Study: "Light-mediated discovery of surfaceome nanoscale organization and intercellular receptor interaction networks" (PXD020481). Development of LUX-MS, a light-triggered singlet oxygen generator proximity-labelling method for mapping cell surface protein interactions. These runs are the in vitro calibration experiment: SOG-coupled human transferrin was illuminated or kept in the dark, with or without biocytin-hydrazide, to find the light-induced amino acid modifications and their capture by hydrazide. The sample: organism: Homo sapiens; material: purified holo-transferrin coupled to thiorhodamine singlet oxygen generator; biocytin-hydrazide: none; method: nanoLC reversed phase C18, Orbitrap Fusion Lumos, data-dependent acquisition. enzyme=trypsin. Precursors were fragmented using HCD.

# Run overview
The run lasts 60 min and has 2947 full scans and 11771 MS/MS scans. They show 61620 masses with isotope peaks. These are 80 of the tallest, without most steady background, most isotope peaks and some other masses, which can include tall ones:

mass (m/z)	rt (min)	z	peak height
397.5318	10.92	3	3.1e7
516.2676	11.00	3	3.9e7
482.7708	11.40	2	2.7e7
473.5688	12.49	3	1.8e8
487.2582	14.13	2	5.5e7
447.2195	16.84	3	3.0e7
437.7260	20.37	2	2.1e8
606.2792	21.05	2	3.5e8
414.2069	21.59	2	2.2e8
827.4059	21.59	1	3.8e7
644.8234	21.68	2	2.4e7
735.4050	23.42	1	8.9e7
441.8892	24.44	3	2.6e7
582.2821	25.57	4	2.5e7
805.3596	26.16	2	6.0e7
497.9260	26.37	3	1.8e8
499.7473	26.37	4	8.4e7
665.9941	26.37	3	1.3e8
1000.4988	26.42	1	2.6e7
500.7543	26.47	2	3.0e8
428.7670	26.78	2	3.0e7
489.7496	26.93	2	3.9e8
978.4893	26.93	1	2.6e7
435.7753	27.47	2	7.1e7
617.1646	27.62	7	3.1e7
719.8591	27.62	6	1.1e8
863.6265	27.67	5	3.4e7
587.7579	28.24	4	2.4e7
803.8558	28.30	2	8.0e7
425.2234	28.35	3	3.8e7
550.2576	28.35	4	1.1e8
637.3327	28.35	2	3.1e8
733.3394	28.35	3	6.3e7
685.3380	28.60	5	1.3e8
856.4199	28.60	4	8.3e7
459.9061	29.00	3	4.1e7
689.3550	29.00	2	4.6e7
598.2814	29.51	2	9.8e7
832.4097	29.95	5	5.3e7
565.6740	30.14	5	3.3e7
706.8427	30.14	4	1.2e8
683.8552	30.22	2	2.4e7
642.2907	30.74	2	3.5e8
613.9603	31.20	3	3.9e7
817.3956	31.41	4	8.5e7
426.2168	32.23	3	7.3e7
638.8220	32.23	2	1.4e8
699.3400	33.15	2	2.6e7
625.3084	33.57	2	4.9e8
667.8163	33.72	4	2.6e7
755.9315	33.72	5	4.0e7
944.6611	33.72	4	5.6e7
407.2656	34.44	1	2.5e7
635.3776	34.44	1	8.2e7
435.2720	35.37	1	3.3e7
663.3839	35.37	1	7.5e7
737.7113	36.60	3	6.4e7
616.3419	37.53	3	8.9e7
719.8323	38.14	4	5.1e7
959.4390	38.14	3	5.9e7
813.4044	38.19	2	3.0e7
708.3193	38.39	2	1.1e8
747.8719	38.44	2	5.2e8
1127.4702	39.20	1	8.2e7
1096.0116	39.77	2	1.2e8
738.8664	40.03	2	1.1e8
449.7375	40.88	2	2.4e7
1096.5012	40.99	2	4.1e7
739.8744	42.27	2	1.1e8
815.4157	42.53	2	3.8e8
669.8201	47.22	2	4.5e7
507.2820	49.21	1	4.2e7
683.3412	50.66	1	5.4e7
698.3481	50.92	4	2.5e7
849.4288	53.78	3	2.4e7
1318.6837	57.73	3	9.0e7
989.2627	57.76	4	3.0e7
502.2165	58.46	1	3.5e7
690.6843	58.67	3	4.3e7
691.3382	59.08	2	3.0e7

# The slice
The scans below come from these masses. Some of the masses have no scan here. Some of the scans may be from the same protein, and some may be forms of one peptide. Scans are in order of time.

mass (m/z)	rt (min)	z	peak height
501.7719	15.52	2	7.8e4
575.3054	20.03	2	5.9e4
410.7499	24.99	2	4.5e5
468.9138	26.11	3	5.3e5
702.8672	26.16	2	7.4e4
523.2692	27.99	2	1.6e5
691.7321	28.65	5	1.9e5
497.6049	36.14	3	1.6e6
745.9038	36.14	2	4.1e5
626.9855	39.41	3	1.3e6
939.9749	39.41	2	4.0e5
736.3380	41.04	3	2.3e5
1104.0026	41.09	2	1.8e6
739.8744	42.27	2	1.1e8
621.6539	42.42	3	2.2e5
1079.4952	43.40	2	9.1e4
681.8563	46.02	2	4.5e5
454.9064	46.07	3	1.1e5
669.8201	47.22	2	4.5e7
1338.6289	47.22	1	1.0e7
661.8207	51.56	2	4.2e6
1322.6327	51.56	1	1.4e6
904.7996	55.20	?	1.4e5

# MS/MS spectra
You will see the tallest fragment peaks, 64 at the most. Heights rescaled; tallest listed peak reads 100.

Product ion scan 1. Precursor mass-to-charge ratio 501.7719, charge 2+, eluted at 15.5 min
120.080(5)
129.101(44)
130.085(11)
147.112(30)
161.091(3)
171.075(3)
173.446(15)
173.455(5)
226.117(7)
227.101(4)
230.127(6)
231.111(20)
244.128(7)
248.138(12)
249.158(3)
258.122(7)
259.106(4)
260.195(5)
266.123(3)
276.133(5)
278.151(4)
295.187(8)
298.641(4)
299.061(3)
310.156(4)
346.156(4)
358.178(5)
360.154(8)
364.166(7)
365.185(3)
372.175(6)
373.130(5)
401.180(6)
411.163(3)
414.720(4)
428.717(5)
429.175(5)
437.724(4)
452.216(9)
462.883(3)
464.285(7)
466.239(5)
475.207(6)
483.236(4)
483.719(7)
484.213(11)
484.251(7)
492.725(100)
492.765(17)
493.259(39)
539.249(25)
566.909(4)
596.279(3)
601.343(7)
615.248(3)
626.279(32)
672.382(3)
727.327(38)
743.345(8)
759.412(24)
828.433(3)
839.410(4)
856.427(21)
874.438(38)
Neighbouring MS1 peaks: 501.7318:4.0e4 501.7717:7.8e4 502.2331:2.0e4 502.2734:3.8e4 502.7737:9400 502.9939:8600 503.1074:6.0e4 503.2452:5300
Putative peptide: KDSAHGFLK
Probability: 99%
Assignments: 120.080 [F immonium], 129.101 [y1-H2O], 130.085 [y1-NH3], 147.112 [y1], 226.117 [b2-H2O], 227.101 [b2-NH3], 244.128 [b2], 260.195 [y2], 266.123 [internal-AHG], 298.641 [b6++], 372.175 [b7++], 411.163 [internal-DSAH], 428.717 [b8++], 437.724 [y8++], 464.285 [y4], 492.765 [parent-H2O++], 493.259 [parent-NH3++], 539.249 [b5], 596.279 [b6], 601.343 [y5], 672.382 [y6], 743.345 [b7], 759.412 [y7], 828.433 [a8], 856.427 [b8], 874.438 [y8]

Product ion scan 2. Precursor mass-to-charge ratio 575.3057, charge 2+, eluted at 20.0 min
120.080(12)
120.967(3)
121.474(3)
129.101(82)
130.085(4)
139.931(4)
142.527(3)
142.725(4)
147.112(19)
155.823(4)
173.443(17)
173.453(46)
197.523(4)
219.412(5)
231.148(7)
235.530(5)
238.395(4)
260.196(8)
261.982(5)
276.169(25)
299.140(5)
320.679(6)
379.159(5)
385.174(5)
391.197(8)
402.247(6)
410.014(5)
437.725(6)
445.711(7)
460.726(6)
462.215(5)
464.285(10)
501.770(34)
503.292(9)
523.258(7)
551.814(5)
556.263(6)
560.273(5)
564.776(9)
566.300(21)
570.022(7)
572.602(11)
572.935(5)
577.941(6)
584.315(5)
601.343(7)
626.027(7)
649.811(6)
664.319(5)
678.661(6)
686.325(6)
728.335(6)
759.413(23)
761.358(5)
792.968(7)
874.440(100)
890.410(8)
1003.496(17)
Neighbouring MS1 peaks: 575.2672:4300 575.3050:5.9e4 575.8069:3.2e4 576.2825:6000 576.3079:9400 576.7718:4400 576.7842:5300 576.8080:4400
Relative to scan 1, the neutral mass is about 147.07 Da heavier. Shared peaks include scan 1's y1, y2, y4, y5, y7, y8 and y8++. Shifted by that mass, divided by the ion's charge: scan 1's b2 to 391.197 (b3 here), b5 to 686.325 (b6 here), b7 to 890.410 (b8 here), b7++ to 445.711 (b8++ here), b8 to 1003.496 (b9 here).
Putative peptide: FKDSAHGFLK
Probability: 99%
Assignments: 120.080 [F immonium], 129.101 [y1-H2O], 130.085 [y1-NH3], 147.112 [y1], 260.196 [y2], 276.169 [b2], 391.197 [b3], 437.725 [y8++], 445.711 [b8++], 464.285 [y4], 501.770 [y9++], 566.300 [parent-H2O++], 584.315 [y5-NH3], 601.343 [y5], 686.325 [b6], 759.413 [y7], 874.440 [y8], 890.410 [b8], 1003.496 [b9]

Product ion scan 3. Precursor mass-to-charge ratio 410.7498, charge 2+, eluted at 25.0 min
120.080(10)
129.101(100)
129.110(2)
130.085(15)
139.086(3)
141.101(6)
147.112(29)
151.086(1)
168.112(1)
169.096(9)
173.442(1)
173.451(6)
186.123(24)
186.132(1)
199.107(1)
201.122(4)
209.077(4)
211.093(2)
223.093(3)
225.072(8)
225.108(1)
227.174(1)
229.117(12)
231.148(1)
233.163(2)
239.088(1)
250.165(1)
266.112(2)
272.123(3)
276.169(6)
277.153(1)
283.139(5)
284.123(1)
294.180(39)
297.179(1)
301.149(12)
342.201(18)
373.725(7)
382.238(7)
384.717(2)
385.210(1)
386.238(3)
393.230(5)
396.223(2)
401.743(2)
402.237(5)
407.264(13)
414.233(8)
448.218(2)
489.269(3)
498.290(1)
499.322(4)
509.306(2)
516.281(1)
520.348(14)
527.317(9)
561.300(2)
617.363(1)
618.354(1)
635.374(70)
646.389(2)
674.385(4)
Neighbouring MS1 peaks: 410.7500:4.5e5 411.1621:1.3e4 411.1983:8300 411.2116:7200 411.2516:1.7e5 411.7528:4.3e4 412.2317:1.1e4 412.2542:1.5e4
Putative peptide: GKDLLFK
Probability: 98%
Assignments: 120.080 [F immonium], 129.101 [y1-H2O], 130.085 [y1-NH3], 147.112 [y1], 168.112 [b2-H2O], 169.096 [b2-NH3], 186.123 [b2], 199.107 [b4-NH3++], 201.122 [internal-DL-CO], 227.174 [internal-LL], 229.117 [internal-DL], 276.169 [y2-H2O], 277.153 [y2-NH3], 283.139 [b3-H2O], 284.123 [b3-NH3], 294.180 [y2], 301.149 [b3], 342.201 [internal-DLL], 373.725 [y6-NH3++], 382.238 [y6++], 386.238 [a4], 396.223 [b4-H2O], 401.743 [parent-H2O++], 402.237 [parent-NH3++], 407.264 [y3], 414.233 [b4], 489.269 [internal-DLLF], 499.322 [a5], 509.306 [b5-H2O], 520.348 [y4], 527.317 [b5], 617.363 [y5-H2O], 635.374 [y5], 646.389 [a6], 674.385 [b6]

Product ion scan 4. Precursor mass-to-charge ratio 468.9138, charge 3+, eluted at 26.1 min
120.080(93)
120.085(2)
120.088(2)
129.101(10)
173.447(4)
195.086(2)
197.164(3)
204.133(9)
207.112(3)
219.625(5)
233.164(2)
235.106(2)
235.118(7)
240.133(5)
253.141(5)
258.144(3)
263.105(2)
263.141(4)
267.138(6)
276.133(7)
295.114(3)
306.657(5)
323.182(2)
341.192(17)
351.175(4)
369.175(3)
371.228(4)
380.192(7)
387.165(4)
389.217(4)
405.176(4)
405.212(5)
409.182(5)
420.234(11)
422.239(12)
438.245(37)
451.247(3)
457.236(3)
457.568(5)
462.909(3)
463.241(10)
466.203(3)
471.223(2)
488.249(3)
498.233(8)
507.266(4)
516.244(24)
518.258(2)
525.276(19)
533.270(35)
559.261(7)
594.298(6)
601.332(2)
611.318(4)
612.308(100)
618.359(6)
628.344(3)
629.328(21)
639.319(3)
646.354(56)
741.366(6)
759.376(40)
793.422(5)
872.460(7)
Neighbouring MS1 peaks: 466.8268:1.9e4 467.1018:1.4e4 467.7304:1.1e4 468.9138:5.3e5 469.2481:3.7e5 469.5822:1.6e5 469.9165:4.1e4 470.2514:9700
Putative peptide: KEFQLFSSPHGK
Probability: 99%
Assignments: 120.080 [F immonium], 129.101 [y1-H2O], 195.086 [internal-HG], 204.133 [y2], 207.112 [internal-FS-CO], 219.625 [y4++], 235.106 [internal-FS], 235.118 [internal-PH], 240.133 [b2-H2O], 258.144 [b2], 263.141 [y5++], 267.138 [b4++], 276.133 [internal-FQ], 306.657 [y6++], 323.182 [y3-H2O], 341.192 [y3], 380.192 [y7++], 387.165 [internal-EFQ-H2O], 389.217 [internal-FQL], 405.176 [internal-EFQ], 405.212 [b3], 409.182 [internal-SSPH], 420.234 [y4-H2O], 438.245 [y4], 462.909 [parent-H2O+++], 463.241 [parent-NH3+++], 507.266 [y5-H2O], 516.244 [b4-NH3], 518.258 [internal-EFQL], 525.276 [y5], 533.270 [b4], 594.298 [y6-H2O], 612.308 [y6], 618.359 [a5], 628.344 [b5-H2O], 629.328 [b5-NH3], 646.354 [b5], 741.366 [y7-H2O], 759.376 [y7], 793.422 [b6], 872.460 [y8]

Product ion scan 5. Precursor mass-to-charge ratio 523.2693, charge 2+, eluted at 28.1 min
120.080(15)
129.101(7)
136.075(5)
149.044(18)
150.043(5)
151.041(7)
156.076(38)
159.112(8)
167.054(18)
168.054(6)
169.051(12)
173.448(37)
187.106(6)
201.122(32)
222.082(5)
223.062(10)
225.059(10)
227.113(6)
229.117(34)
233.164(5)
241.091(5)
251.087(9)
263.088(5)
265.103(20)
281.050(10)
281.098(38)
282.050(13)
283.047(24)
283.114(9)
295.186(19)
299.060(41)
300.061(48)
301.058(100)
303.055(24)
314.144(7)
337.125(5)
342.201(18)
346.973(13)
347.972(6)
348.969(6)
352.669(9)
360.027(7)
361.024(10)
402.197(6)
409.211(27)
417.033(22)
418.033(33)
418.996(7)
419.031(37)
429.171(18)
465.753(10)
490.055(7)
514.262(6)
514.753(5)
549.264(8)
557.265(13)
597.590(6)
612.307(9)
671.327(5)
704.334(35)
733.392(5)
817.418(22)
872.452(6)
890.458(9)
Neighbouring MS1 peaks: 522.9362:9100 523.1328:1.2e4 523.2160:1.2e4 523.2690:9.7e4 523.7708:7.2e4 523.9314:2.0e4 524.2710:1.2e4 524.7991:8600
Putative peptide: DLLFKDSAH
Probability: 99%
Assignments: 120.080 [F immonium], 156.076 [y1], 201.122 [a2], 227.113 [y2], 229.117 [b2], 314.144 [y3], 342.201 [b3], 352.669 [y6++], 402.197 [internal-KDSA], 409.211 [y7++], 429.171 [y4], 465.753 [y8++], 514.262 [parent-H2O++], 514.753 [parent-NH3++], 557.265 [y5], 704.334 [y6], 817.418 [y7], 872.452 [b8-H2O], 890.458 [b8]

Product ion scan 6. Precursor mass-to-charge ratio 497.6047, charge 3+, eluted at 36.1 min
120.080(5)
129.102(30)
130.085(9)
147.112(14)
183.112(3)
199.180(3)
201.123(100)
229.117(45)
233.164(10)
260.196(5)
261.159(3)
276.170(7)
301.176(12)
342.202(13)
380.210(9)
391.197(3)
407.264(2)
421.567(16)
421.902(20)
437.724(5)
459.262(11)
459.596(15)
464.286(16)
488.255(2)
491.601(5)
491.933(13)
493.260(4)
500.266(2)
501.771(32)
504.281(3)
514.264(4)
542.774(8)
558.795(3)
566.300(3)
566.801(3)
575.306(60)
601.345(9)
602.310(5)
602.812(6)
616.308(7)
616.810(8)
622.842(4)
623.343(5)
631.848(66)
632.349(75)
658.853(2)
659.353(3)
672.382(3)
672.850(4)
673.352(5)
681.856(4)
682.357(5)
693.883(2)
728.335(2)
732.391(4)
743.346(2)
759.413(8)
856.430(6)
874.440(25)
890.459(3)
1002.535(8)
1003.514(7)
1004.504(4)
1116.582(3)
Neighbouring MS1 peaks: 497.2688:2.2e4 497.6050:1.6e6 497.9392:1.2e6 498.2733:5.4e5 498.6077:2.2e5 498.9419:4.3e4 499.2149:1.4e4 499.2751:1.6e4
Compared with scan 2, this peptide measures about 341.20 Da heavier. Shared peaks include that scan's y1, y2, y4, y5, y7, y8, y8++ and y9++. Moved by the same mass, divided by the ion's charge: scan 2's b3 to 732.391 (b6 here), b8++ to 616.308 (b11++ here).
Putative peptide: DLLFKDSAHGFLK
Probability: 99%
Assignments: 120.080 [F immonium], 129.102 [y1-H2O], 130.085 [y1-NH3], 147.112 [y1], 201.123 [a2], 229.117 [b2], 233.164 [internal-LF-CO], 260.196 [y2], 261.159 [internal-LF], 276.170 [internal-FK], 301.176 [y5++], 342.202 [b3], 380.210 [y7++], 391.197 [internal-FKD], 407.264 [y3], 421.567 [y11+++], 421.902 [y11+++ isotope], 437.724 [y8++], 459.262 [y12+++], 459.596 [y12+++ isotope], 464.286 [y4], 491.601 [parent-H2O+++], 491.933 [parent-NH3+++], 493.260 [y9-NH3++], 501.771 [y9++], 504.281 [internal-LFKD], 514.264 [b9++], 542.774 [b10++], 566.300 [y10-H2O++], 566.801 [y10-H2O++ isotope], 575.306 [y10++], 601.345 [y5], 616.308 [b11++], 616.810 [b11++ isotope], 622.842 [y11-H2O++], 623.343 [y11-H2O++ isotope], 631.848 [y11++], 632.349 [y11++ isotope], 672.382 [y6], 672.850 [b12++], 673.352 [b12++ isotope], 732.391 [b6], 759.413 [y7], 856.430 [y8-H2O], 874.440 [y8], 890.459 [b8], 1002.535 [y9]

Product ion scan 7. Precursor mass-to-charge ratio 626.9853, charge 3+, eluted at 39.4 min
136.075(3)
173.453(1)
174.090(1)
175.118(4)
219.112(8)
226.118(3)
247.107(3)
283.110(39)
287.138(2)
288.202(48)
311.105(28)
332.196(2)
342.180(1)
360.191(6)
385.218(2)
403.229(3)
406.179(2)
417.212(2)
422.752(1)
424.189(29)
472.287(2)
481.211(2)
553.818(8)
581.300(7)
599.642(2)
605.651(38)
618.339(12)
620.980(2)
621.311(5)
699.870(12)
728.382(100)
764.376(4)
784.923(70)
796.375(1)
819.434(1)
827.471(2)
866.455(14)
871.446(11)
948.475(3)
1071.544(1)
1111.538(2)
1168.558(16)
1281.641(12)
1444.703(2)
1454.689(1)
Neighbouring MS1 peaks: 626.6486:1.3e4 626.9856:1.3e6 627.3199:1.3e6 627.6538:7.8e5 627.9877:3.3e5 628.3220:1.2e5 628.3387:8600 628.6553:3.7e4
Putative peptide: M[Oxidation]YLGYEYVTAIRN[Deamidated]LR
Probability: 99%
Assignments: 136.075 [Y immonium], 175.118 [y1], 247.107 [b2-CH4SO], 283.110 [a2], 288.202 [y2], 311.105 [b2], 360.191 [b3-CH4SO], 385.218 [y3-H2O], 403.229 [y3], 406.179 [b3-H2O], 417.212 [b4-CH4SO], 422.752 [y7++], 424.189 [b3], 472.287 [y8++], 481.211 [b4], 553.818 [y9++], 605.651 [parent-CH4SO+++], 618.339 [y10++], 620.980 [parent-H2O+++], 621.311 [parent-NH3+++], 699.870 [y11++], 728.382 [y12++], 784.923 [y13++], 796.375 [b13++], 827.471 [y7-NH3], 866.455 [y14++]

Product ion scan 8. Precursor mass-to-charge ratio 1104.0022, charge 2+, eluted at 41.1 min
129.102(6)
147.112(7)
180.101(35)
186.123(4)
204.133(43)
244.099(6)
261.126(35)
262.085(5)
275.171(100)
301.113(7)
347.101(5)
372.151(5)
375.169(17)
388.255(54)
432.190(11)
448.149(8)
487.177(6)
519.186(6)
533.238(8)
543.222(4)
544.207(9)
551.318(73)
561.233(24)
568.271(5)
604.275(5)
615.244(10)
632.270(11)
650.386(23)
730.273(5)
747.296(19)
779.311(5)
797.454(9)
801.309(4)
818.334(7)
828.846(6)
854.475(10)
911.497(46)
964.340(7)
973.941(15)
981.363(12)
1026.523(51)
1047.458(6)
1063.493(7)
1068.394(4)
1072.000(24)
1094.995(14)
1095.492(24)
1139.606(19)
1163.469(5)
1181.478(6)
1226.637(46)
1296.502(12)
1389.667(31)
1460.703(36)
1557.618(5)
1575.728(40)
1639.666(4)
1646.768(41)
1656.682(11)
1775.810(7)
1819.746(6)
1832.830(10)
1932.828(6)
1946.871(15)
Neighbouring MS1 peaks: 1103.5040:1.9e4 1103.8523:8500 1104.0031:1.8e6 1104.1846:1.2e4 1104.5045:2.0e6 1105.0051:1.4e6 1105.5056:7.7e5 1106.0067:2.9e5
Putative peptide: IM[Oxidation]NGEADAM[Dioxidation]SLDGGFVYIAGK
Probability: 90%
Assignments: 129.102 [y1-H2O], 147.112 [y1], 186.123 [y2-H2O], 204.133 [y2], 261.126 [b2], 262.085 [internal-M[Oxidation]N], 275.171 [y3], 301.113 [internal-NGE], 372.151 [internal-NGEA], 375.169 [b3], 388.255 [y4], 432.190 [b4], 448.149 [internal-M[Oxidation]NGE], 533.238 [a5], 543.222 [b5-H2O], 544.207 [b5-NH3], 551.318 [y5], 561.233 [b5], 568.271 [b6-CH4SO], 604.275 [a6], 615.244 [b6-NH3], 632.270 [b6], 650.386 [y6], 730.273 [b7-NH3], 747.296 [b7], 797.454 [y7], 801.309 [b8-NH3], 818.334 [b8], 854.475 [y8], 911.497 [y9], 964.340 [b9-NH3], 973.941 [y19++], 981.363 [b9], 1026.523 [y10], 1047.458 [y20++], 1068.394 [b10], 1072.000 [parent-CH4SO++], 1094.995 [parent-H2O++], 1095.492 [parent-NH3++], 1139.606 [y11], 1163.469 [b11-H2O], 1181.478 [b11], 1226.637 [y12], 1296.502 [b12], 1389.667 [y13], 1460.703 [y14], 1557.618 [b15], 1575.728 [y15], 1639.666 [b16-NH3], 1646.768 [y16], 1656.682 [b16], 1775.810 [y17], 1819.746 [b17], 1832.830 [y18], 1932.828 [b18], 1946.871 [y19]

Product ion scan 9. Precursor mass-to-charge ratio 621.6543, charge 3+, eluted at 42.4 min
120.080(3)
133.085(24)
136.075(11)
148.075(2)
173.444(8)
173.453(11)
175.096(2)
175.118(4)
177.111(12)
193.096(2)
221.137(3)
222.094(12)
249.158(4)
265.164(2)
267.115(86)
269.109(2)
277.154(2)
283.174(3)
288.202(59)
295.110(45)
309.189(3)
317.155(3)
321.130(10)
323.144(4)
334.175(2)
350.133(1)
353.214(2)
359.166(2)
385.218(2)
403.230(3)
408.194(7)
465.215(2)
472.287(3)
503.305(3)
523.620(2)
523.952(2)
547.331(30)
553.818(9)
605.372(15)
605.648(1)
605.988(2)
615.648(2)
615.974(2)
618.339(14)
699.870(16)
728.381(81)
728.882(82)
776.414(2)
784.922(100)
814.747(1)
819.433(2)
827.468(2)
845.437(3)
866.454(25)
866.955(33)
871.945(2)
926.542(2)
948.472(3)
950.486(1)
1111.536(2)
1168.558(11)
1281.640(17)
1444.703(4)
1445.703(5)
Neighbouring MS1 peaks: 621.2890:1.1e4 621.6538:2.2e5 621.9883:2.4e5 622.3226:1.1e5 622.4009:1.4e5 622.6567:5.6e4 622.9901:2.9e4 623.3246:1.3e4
Relative to scan 7, the neutral mass is about 15.99 Da lighter. Shared peaks include that scan's y3, y8++, y9++, y10++, y11++, y12++, y13++ and y14++. Moved by the same mass: scan 7's b2 to 295.110, b3 to 408.194, b4 to 465.215.
Putative peptide: MYLGYEYVTAIRN[Deamidated]LR
Probability: 99%
Assignments: 136.075 [Y immonium], 175.118 [y1], 249.158 [internal-YL-CO], 267.115 [a2], 277.154 [internal-YL], 288.202 [y2], 295.110 [b2], 334.175 [internal-YLG], 350.133 [internal-GYE], 385.218 [y3-H2O], 403.230 [y3], 408.194 [b3], 465.215 [b4], 472.287 [y8++], 523.620 [y13+++], 523.952 [y13+++ isotope], 553.818 [y9++], 615.648 [parent-H2O+++], 615.974 [parent-NH3+++], 618.339 [y10++], 699.870 [y11++], 728.381 [y12++], 728.882 [y12++ isotope], 776.414 [y13-NH3++], 784.922 [y13++], 827.468 [y7-NH3], 866.454 [y14++], 866.955 [y14++ isotope], 926.542 [y8-NH3]

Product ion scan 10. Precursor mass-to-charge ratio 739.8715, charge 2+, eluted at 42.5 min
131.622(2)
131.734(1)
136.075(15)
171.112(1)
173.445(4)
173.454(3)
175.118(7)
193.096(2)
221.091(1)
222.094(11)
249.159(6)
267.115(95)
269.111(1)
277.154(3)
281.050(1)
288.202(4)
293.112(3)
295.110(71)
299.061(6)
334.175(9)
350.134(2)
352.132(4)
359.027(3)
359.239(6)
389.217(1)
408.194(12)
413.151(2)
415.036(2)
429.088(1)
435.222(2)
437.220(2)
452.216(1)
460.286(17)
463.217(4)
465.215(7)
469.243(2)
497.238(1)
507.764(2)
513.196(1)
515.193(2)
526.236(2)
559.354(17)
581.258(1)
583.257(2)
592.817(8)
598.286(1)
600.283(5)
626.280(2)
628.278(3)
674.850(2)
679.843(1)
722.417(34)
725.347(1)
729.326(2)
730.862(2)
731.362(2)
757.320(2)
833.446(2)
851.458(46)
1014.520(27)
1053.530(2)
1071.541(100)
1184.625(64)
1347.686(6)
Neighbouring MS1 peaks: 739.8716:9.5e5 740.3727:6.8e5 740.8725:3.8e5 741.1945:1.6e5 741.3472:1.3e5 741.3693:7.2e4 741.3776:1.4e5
Relative to scan 9, this peptide measures about 384.21 Da lighter. Shared peaks include scan 9's b2, b3, b4, y1 and y2. Shifted by that mass, divided by the ion's charge: that scan's y11++ to 507.764 (y8++ here), y13++ to 592.817 (y10++ here).
Putative peptide: MYLGYEYVTAIR
Probability: 99%
Assignments: 136.075 [Y immonium], 171.112 [internal-LG], 175.118 [y1], 193.096 [internal-GY-CO], 221.091 [internal-GY], 249.159 [internal-YL-CO], 267.115 [a2], 277.154 [internal-YL], 288.202 [y2], 293.112 [internal-YE], 295.110 [b2], 334.175 [internal-YLG], 350.134 [internal-GYE], 359.239 [y3], 408.194 [b3], 435.222 [internal-YVTA], 437.220 [a4], 460.286 [y4], 463.217 [internal-LGYE], 465.215 [b4], 497.238 [internal-YLGY], 507.764 [y8++], 513.196 [internal-GYEY], 559.354 [y5], 592.817 [y10++], 600.283 [a5], 628.278 [b5], 722.417 [y6], 729.326 [a6], 730.862 [parent-H2O++], 731.362 [parent-NH3++], 757.320 [b6], 833.446 [y7-H2O], 851.458 [y7], 1014.520 [y8], 1053.530 [y9-H2O], 1071.541 [y9], 1184.625 [y10], 1347.686 [y11]

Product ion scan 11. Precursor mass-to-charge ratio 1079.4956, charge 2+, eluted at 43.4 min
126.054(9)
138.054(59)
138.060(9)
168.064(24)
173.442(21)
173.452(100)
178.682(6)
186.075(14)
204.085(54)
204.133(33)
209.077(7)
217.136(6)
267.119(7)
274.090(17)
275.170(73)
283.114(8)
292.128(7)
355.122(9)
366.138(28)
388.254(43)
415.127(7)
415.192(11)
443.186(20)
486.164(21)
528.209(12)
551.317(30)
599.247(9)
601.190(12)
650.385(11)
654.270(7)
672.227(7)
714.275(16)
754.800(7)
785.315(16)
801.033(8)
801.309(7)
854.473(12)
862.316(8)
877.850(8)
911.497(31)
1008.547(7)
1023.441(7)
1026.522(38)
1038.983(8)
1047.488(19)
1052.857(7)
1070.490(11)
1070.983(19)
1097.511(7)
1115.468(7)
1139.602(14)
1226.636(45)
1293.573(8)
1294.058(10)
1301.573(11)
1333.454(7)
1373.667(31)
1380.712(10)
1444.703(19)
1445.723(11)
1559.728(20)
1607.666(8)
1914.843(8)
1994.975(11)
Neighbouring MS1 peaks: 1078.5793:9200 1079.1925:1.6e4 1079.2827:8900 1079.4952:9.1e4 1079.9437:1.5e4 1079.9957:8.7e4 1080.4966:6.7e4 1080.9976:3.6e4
Against scan 8, the neutral mass is about 49.01 Da lighter. Recurring here: scan 8's y4, y5, y6, y8, y9, y10, y11 and y12. Shifted by that mass: scan 8's b16 to 1607.666.
Putative peptide: IMN[Ammonia-loss]GEADAM[Oxidation]SLDGGFVYIAGK
Probability: 70%
Assignments: 204.133 [y2], 217.136 [a2], 275.170 [y3], 355.122 [internal-N[Ammonia-loss]GEA], 388.254 [y4], 415.127 [internal-MN[Ammonia-loss]GE], 528.209 [b5], 551.317 [y5], 599.247 [b6], 650.385 [y6], 714.275 [b7], 785.315 [b8], 854.473 [y8], 911.497 [y9], 1026.522 [y10], 1047.488 [parent-CH4SO++], 1070.490 [parent-H2O++], 1070.983 [parent-NH3++], 1139.602 [y11], 1226.636 [y12], 1373.667 [y13], 1380.712 [y14-CH4SO], 1444.703 [y14], 1559.728 [y15], 1607.666 [b16]

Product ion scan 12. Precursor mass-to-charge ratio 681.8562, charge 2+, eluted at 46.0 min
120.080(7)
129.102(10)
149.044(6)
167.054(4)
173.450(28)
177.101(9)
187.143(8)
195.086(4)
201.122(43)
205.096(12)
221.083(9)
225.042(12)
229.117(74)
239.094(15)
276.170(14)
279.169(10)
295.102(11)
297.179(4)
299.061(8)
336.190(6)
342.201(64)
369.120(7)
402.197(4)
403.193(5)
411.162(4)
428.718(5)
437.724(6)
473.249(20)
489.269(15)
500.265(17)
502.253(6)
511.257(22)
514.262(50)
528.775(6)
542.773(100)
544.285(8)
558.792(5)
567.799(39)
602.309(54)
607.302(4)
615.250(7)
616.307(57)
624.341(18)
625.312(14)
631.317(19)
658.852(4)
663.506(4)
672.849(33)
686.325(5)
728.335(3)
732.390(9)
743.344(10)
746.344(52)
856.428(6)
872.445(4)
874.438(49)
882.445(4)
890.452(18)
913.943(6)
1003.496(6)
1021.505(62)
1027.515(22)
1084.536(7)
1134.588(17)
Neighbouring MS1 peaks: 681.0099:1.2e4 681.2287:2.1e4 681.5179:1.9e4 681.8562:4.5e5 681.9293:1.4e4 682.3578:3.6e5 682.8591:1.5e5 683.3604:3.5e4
Compared with scan 6, this peptide measures about 128.09 Da lighter. Shared peaks include that scan's b2, b3, b6, b8, b9++, b10++ and b11++. Moved by the same mass: scan 6's y3 to 279.169 (y2 here), y4 to 336.190 (y3 here), y5 to 473.249 (y4 here), y6 to 544.285 (y5 here), y7 to 631.317 (y6 here).
Putative peptide: DLLFKDSAHGFL
Probability: 99%
Assignments: 120.080 [F immonium], 177.101 [internal-GF-CO], 195.086 [internal-HG], 201.122 [a2], 205.096 [internal-GF], 229.117 [b2], 276.170 [internal-FK], 279.169 [y2], 336.190 [y3], 342.201 [b3], 402.197 [internal-KDSA], 411.162 [internal-DSAH], 428.718 [y8-H2O++], 437.724 [y8++], 473.249 [y4], 489.269 [b4], 502.253 [y9-H2O++], 511.257 [y9++], 514.262 [b9++], 542.773 [b10++], 544.285 [y5], 558.792 [y10-H2O++], 567.799 [y10++], 607.302 [b11-H2O++], 616.307 [b11++], 624.341 [y11++], 631.317 [y6], 672.849 [parent-H2O++], 728.335 [y7-H2O], 732.390 [b6], 746.344 [y7], 856.428 [y8-H2O], 872.445 [b8-H2O], 874.438 [y8], 890.452 [b8], 1003.496 [y9-H2O], 1021.505 [y9], 1027.515 [b9], 1084.536 [b10], 1134.588 [y10]

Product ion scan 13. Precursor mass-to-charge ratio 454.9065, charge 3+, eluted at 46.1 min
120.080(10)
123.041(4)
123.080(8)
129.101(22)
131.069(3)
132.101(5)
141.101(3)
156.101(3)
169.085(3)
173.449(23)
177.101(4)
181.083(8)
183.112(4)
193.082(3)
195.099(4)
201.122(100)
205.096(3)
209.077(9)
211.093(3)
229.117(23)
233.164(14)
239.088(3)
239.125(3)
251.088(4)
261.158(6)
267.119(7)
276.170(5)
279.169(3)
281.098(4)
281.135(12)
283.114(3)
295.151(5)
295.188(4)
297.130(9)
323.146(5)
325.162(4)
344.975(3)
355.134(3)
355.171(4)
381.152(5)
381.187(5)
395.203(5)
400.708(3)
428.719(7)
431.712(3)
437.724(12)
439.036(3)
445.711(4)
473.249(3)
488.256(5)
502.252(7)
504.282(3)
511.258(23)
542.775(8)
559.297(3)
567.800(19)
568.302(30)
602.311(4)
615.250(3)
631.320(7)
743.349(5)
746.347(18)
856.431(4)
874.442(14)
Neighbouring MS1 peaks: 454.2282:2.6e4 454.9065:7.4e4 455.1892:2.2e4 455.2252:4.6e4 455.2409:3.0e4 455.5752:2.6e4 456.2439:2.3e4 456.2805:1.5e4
The same neutral mass as scan 12, at another charge and at about the same time. Recurring here: that scan's y2, y4, y6, y7, y8, y8++, y9++ and y10++.
Putative peptide: DLLFKDSAHGFL
Probability: 99%
Assignments: 120.080 [F immonium], 132.101 [y1], 177.101 [internal-GF-CO], 201.122 [a2], 205.096 [internal-GF], 229.117 [b2], 261.158 [y2-H2O], 276.170 [internal-FK], 279.169 [y2], 428.719 [y8-H2O++], 437.724 [y8++], 473.249 [y4], 502.252 [y9-H2O++], 504.282 [internal-LFKD], 511.258 [y9++], 542.775 [b10++], 567.800 [y10++], 631.320 [y6], 746.347 [y7], 856.431 [y8-H2O], 874.442 [y8]

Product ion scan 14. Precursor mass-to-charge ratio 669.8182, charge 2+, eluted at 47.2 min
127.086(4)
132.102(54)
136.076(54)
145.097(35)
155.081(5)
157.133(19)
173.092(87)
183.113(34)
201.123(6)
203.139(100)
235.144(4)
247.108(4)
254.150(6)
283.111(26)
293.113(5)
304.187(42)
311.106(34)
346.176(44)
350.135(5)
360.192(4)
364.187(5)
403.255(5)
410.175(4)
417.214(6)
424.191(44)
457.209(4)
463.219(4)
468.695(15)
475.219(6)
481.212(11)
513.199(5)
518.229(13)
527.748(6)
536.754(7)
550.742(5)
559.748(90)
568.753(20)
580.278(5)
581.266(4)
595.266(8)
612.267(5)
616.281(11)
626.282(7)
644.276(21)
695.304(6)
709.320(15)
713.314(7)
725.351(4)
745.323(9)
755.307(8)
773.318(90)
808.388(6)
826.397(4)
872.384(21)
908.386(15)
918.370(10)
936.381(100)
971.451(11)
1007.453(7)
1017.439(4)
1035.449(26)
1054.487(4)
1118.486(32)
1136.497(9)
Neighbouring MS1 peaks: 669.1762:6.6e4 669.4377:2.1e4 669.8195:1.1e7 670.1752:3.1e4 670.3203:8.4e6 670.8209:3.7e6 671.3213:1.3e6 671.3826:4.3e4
Against scan 7, the neutral mass is about 540.31 Da lighter. Recurring here: scan 7's b2, b3 and b4.
Putative peptide: M[Oxidation]YLGYEYVTAI
Probability: 99%
Assignments: 132.102 [y1], 136.076 [Y immonium], 145.097 [internal-TA-CO], 155.081 [internal-TA-H2O], 173.092 [internal-TA], 183.113 [internal-VT-H2O], 201.123 [internal-VT], 203.139 [y2], 247.108 [b2-CH4SO], 283.111 [a2], 293.113 [internal-YE], 304.187 [y3], 311.106 [b2], 346.176 [internal-YVT-H2O], 350.135 [internal-GYE], 360.192 [b3-CH4SO], 364.187 [internal-YVT], 403.255 [y4], 417.214 [b4-CH4SO], 424.191 [b3], 463.219 [internal-LGYE], 481.212 [b4], 513.199 [internal-GYEY], 580.278 [b5-CH4SO], 616.281 [a5], 644.276 [b5], 709.320 [b6-CH4SO], 745.323 [a6], 755.307 [b6-H2O], 773.318 [b6], 872.384 [b7-CH4SO], 908.386 [a7], 918.370 [b7-H2O], 936.381 [b7], 971.451 [b8-CH4SO], 1007.453 [a8], 1017.439 [b8-H2O], 1035.449 [b8], 1118.486 [b9-H2O], 1136.497 [b9]

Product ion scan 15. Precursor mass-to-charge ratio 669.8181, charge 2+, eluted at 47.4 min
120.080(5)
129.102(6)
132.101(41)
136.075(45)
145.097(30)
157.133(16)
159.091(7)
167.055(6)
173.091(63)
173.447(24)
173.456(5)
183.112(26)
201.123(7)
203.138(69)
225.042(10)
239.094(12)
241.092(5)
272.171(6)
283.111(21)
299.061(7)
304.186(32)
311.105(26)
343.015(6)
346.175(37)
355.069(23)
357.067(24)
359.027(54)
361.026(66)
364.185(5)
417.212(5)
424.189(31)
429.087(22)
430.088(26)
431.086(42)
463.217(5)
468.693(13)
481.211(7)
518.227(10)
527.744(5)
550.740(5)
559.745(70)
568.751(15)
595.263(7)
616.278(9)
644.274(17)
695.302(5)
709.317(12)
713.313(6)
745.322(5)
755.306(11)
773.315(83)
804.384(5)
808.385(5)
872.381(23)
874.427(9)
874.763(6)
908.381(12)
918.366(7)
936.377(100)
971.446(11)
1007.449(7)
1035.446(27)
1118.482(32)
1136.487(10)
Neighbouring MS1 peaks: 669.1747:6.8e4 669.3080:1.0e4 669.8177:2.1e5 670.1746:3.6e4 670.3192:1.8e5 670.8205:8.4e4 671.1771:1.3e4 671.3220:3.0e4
Same precursor as scan 14 and at about the same time. Recurring here: scan 14's b5, b6, b7, b8, b9, y1, y2 and y3.
Putative peptide: M[Oxidation]YLGYEYVTAI
Probability: 99%
Assignments: 132.101 [y1], 136.075 [Y immonium], 145.097 [internal-TA-CO], 173.091 [internal-TA], 183.112 [internal-VT-H2O], 201.123 [internal-VT], 203.138 [y2], 283.111 [a2], 304.186 [y3], 311.105 [b2], 346.175 [internal-YVT-H2O], 364.185 [internal-YVT], 417.212 [b4-CH4SO], 424.189 [b3], 463.217 [internal-LGYE], 481.211 [b4], 616.278 [a5], 644.274 [b5], 709.317 [b6-CH4SO], 745.322 [a6], 755.306 [b6-H2O], 773.315 [b6], 872.381 [b7-CH4SO], 908.381 [a7], 918.366 [b7-H2O], 936.377 [b7], 971.446 [b8-CH4SO], 1007.449 [a8], 1035.446 [b8], 1118.482 [b9-H2O], 1136.487 [b9]

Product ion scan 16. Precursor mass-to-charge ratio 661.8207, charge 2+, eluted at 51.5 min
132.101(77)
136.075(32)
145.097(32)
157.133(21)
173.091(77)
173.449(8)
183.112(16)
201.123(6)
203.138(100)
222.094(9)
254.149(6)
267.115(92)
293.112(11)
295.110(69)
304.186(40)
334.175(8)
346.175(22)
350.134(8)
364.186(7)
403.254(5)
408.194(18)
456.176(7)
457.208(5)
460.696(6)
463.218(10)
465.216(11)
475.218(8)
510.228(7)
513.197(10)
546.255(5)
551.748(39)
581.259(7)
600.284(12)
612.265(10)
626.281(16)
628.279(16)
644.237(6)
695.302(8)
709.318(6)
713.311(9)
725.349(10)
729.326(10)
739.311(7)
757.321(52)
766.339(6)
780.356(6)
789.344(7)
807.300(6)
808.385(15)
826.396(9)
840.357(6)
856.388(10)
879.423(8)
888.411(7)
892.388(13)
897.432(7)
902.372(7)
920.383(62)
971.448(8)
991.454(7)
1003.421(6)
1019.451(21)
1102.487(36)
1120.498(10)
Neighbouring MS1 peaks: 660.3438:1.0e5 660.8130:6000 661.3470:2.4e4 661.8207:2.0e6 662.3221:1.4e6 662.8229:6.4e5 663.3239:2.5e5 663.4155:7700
Compared with scan 15, the neutral mass is about 15.99 Da lighter. The peaks in common include scan 15's y1, y2 and y3. Moved by the same mass: scan 15's b2 to 295.110, b3 to 408.194, b4 to 465.216, b5 to 628.279, b6 to 757.321.
Putative peptide: MYLGYEYVTAI
Probability: 99%
Assignments: 132.101 [y1], 136.075 [Y immonium], 145.097 [internal-TA-CO], 173.091 [internal-TA], 183.112 [internal-VT-H2O], 201.123 [internal-VT], 203.138 [y2], 267.115 [a2], 293.112 [internal-YE], 295.110 [b2], 304.186 [y3], 334.175 [internal-YLG], 346.175 [internal-YVT-H2O], 350.134 [internal-GYE], 364.186 [internal-YVT], 403.254 [y4], 408.194 [b3], 456.176 [internal-YEY], 463.218 [internal-LGYE], 465.216 [b4], 513.197 [internal-GYEY], 600.284 [a5], 628.279 [b5], 729.326 [a6], 739.311 [b6-H2O], 757.321 [b6], 892.388 [a7], 897.432 [y8-H2O], 902.372 [b7-H2O], 920.383 [b7], 991.454 [a8], 1019.451 [b8], 1102.487 [b9-H2O], 1120.498 [b9]

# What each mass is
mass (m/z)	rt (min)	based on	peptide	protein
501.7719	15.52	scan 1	KDSAHGFLK	TF
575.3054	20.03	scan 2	FKDSAHGFLK	TF
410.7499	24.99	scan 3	GKDLLFK	TF (or a close relative)
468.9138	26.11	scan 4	KEFQLFSSPHGK	TF
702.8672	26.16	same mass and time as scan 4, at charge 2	KEFQLFSSPHGK	TF
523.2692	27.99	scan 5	DLLFKDSAH	TF
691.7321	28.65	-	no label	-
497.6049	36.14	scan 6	DLLFKDSAHGFLK	TF
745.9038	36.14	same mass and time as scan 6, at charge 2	DLLFKDSAHGFLK	TF
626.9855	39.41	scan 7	M[Oxidation]YLGYEYVTAIRN[Deamidated]LR	TF
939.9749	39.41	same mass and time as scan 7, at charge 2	M[Oxidation]YLGYEYVTAIRN[Deamidated]LR	TF
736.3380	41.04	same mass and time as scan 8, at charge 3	IM[Oxidation]NGEADAM[Dioxidation]SLDGGFVYIAGK	TF
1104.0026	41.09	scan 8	IM[Oxidation]NGEADAM[Dioxidation]SLDGGFVYIAGK	TF
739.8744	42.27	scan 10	MYLGYEYVTAIR	TF
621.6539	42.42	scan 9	MYLGYEYVTAIRN[Deamidated]LR	TF
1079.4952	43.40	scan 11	IMN[Ammonia-loss]GEADAM[Oxidation]SLDGGFVYIAGK (uncertain)	TF, if the peptide is right
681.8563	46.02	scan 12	DLLFKDSAHGFL	TF
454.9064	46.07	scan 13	DLLFKDSAHGFL	TF
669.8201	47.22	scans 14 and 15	M[Oxidation]YLGYEYVTAI	TF
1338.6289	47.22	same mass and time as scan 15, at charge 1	M[Oxidation]YLGYEYVTAI	TF
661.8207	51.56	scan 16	MYLGYEYVTAI	TF
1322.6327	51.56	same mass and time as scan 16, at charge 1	MYLGYEYVTAI	TF
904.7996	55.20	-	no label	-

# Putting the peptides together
- Scans 1, 2, 3, 4, 5, 6, 7, 8, 9, 10, 12, 13, 14, 15 and 16: 11 peptides of Serotransferrin (TF, P02787). These scans cover residues 299-323, 332-346 and 400-420 of its 698 residues. 1 of the peptides could also come from a close relative. Scan 11 may belong here too.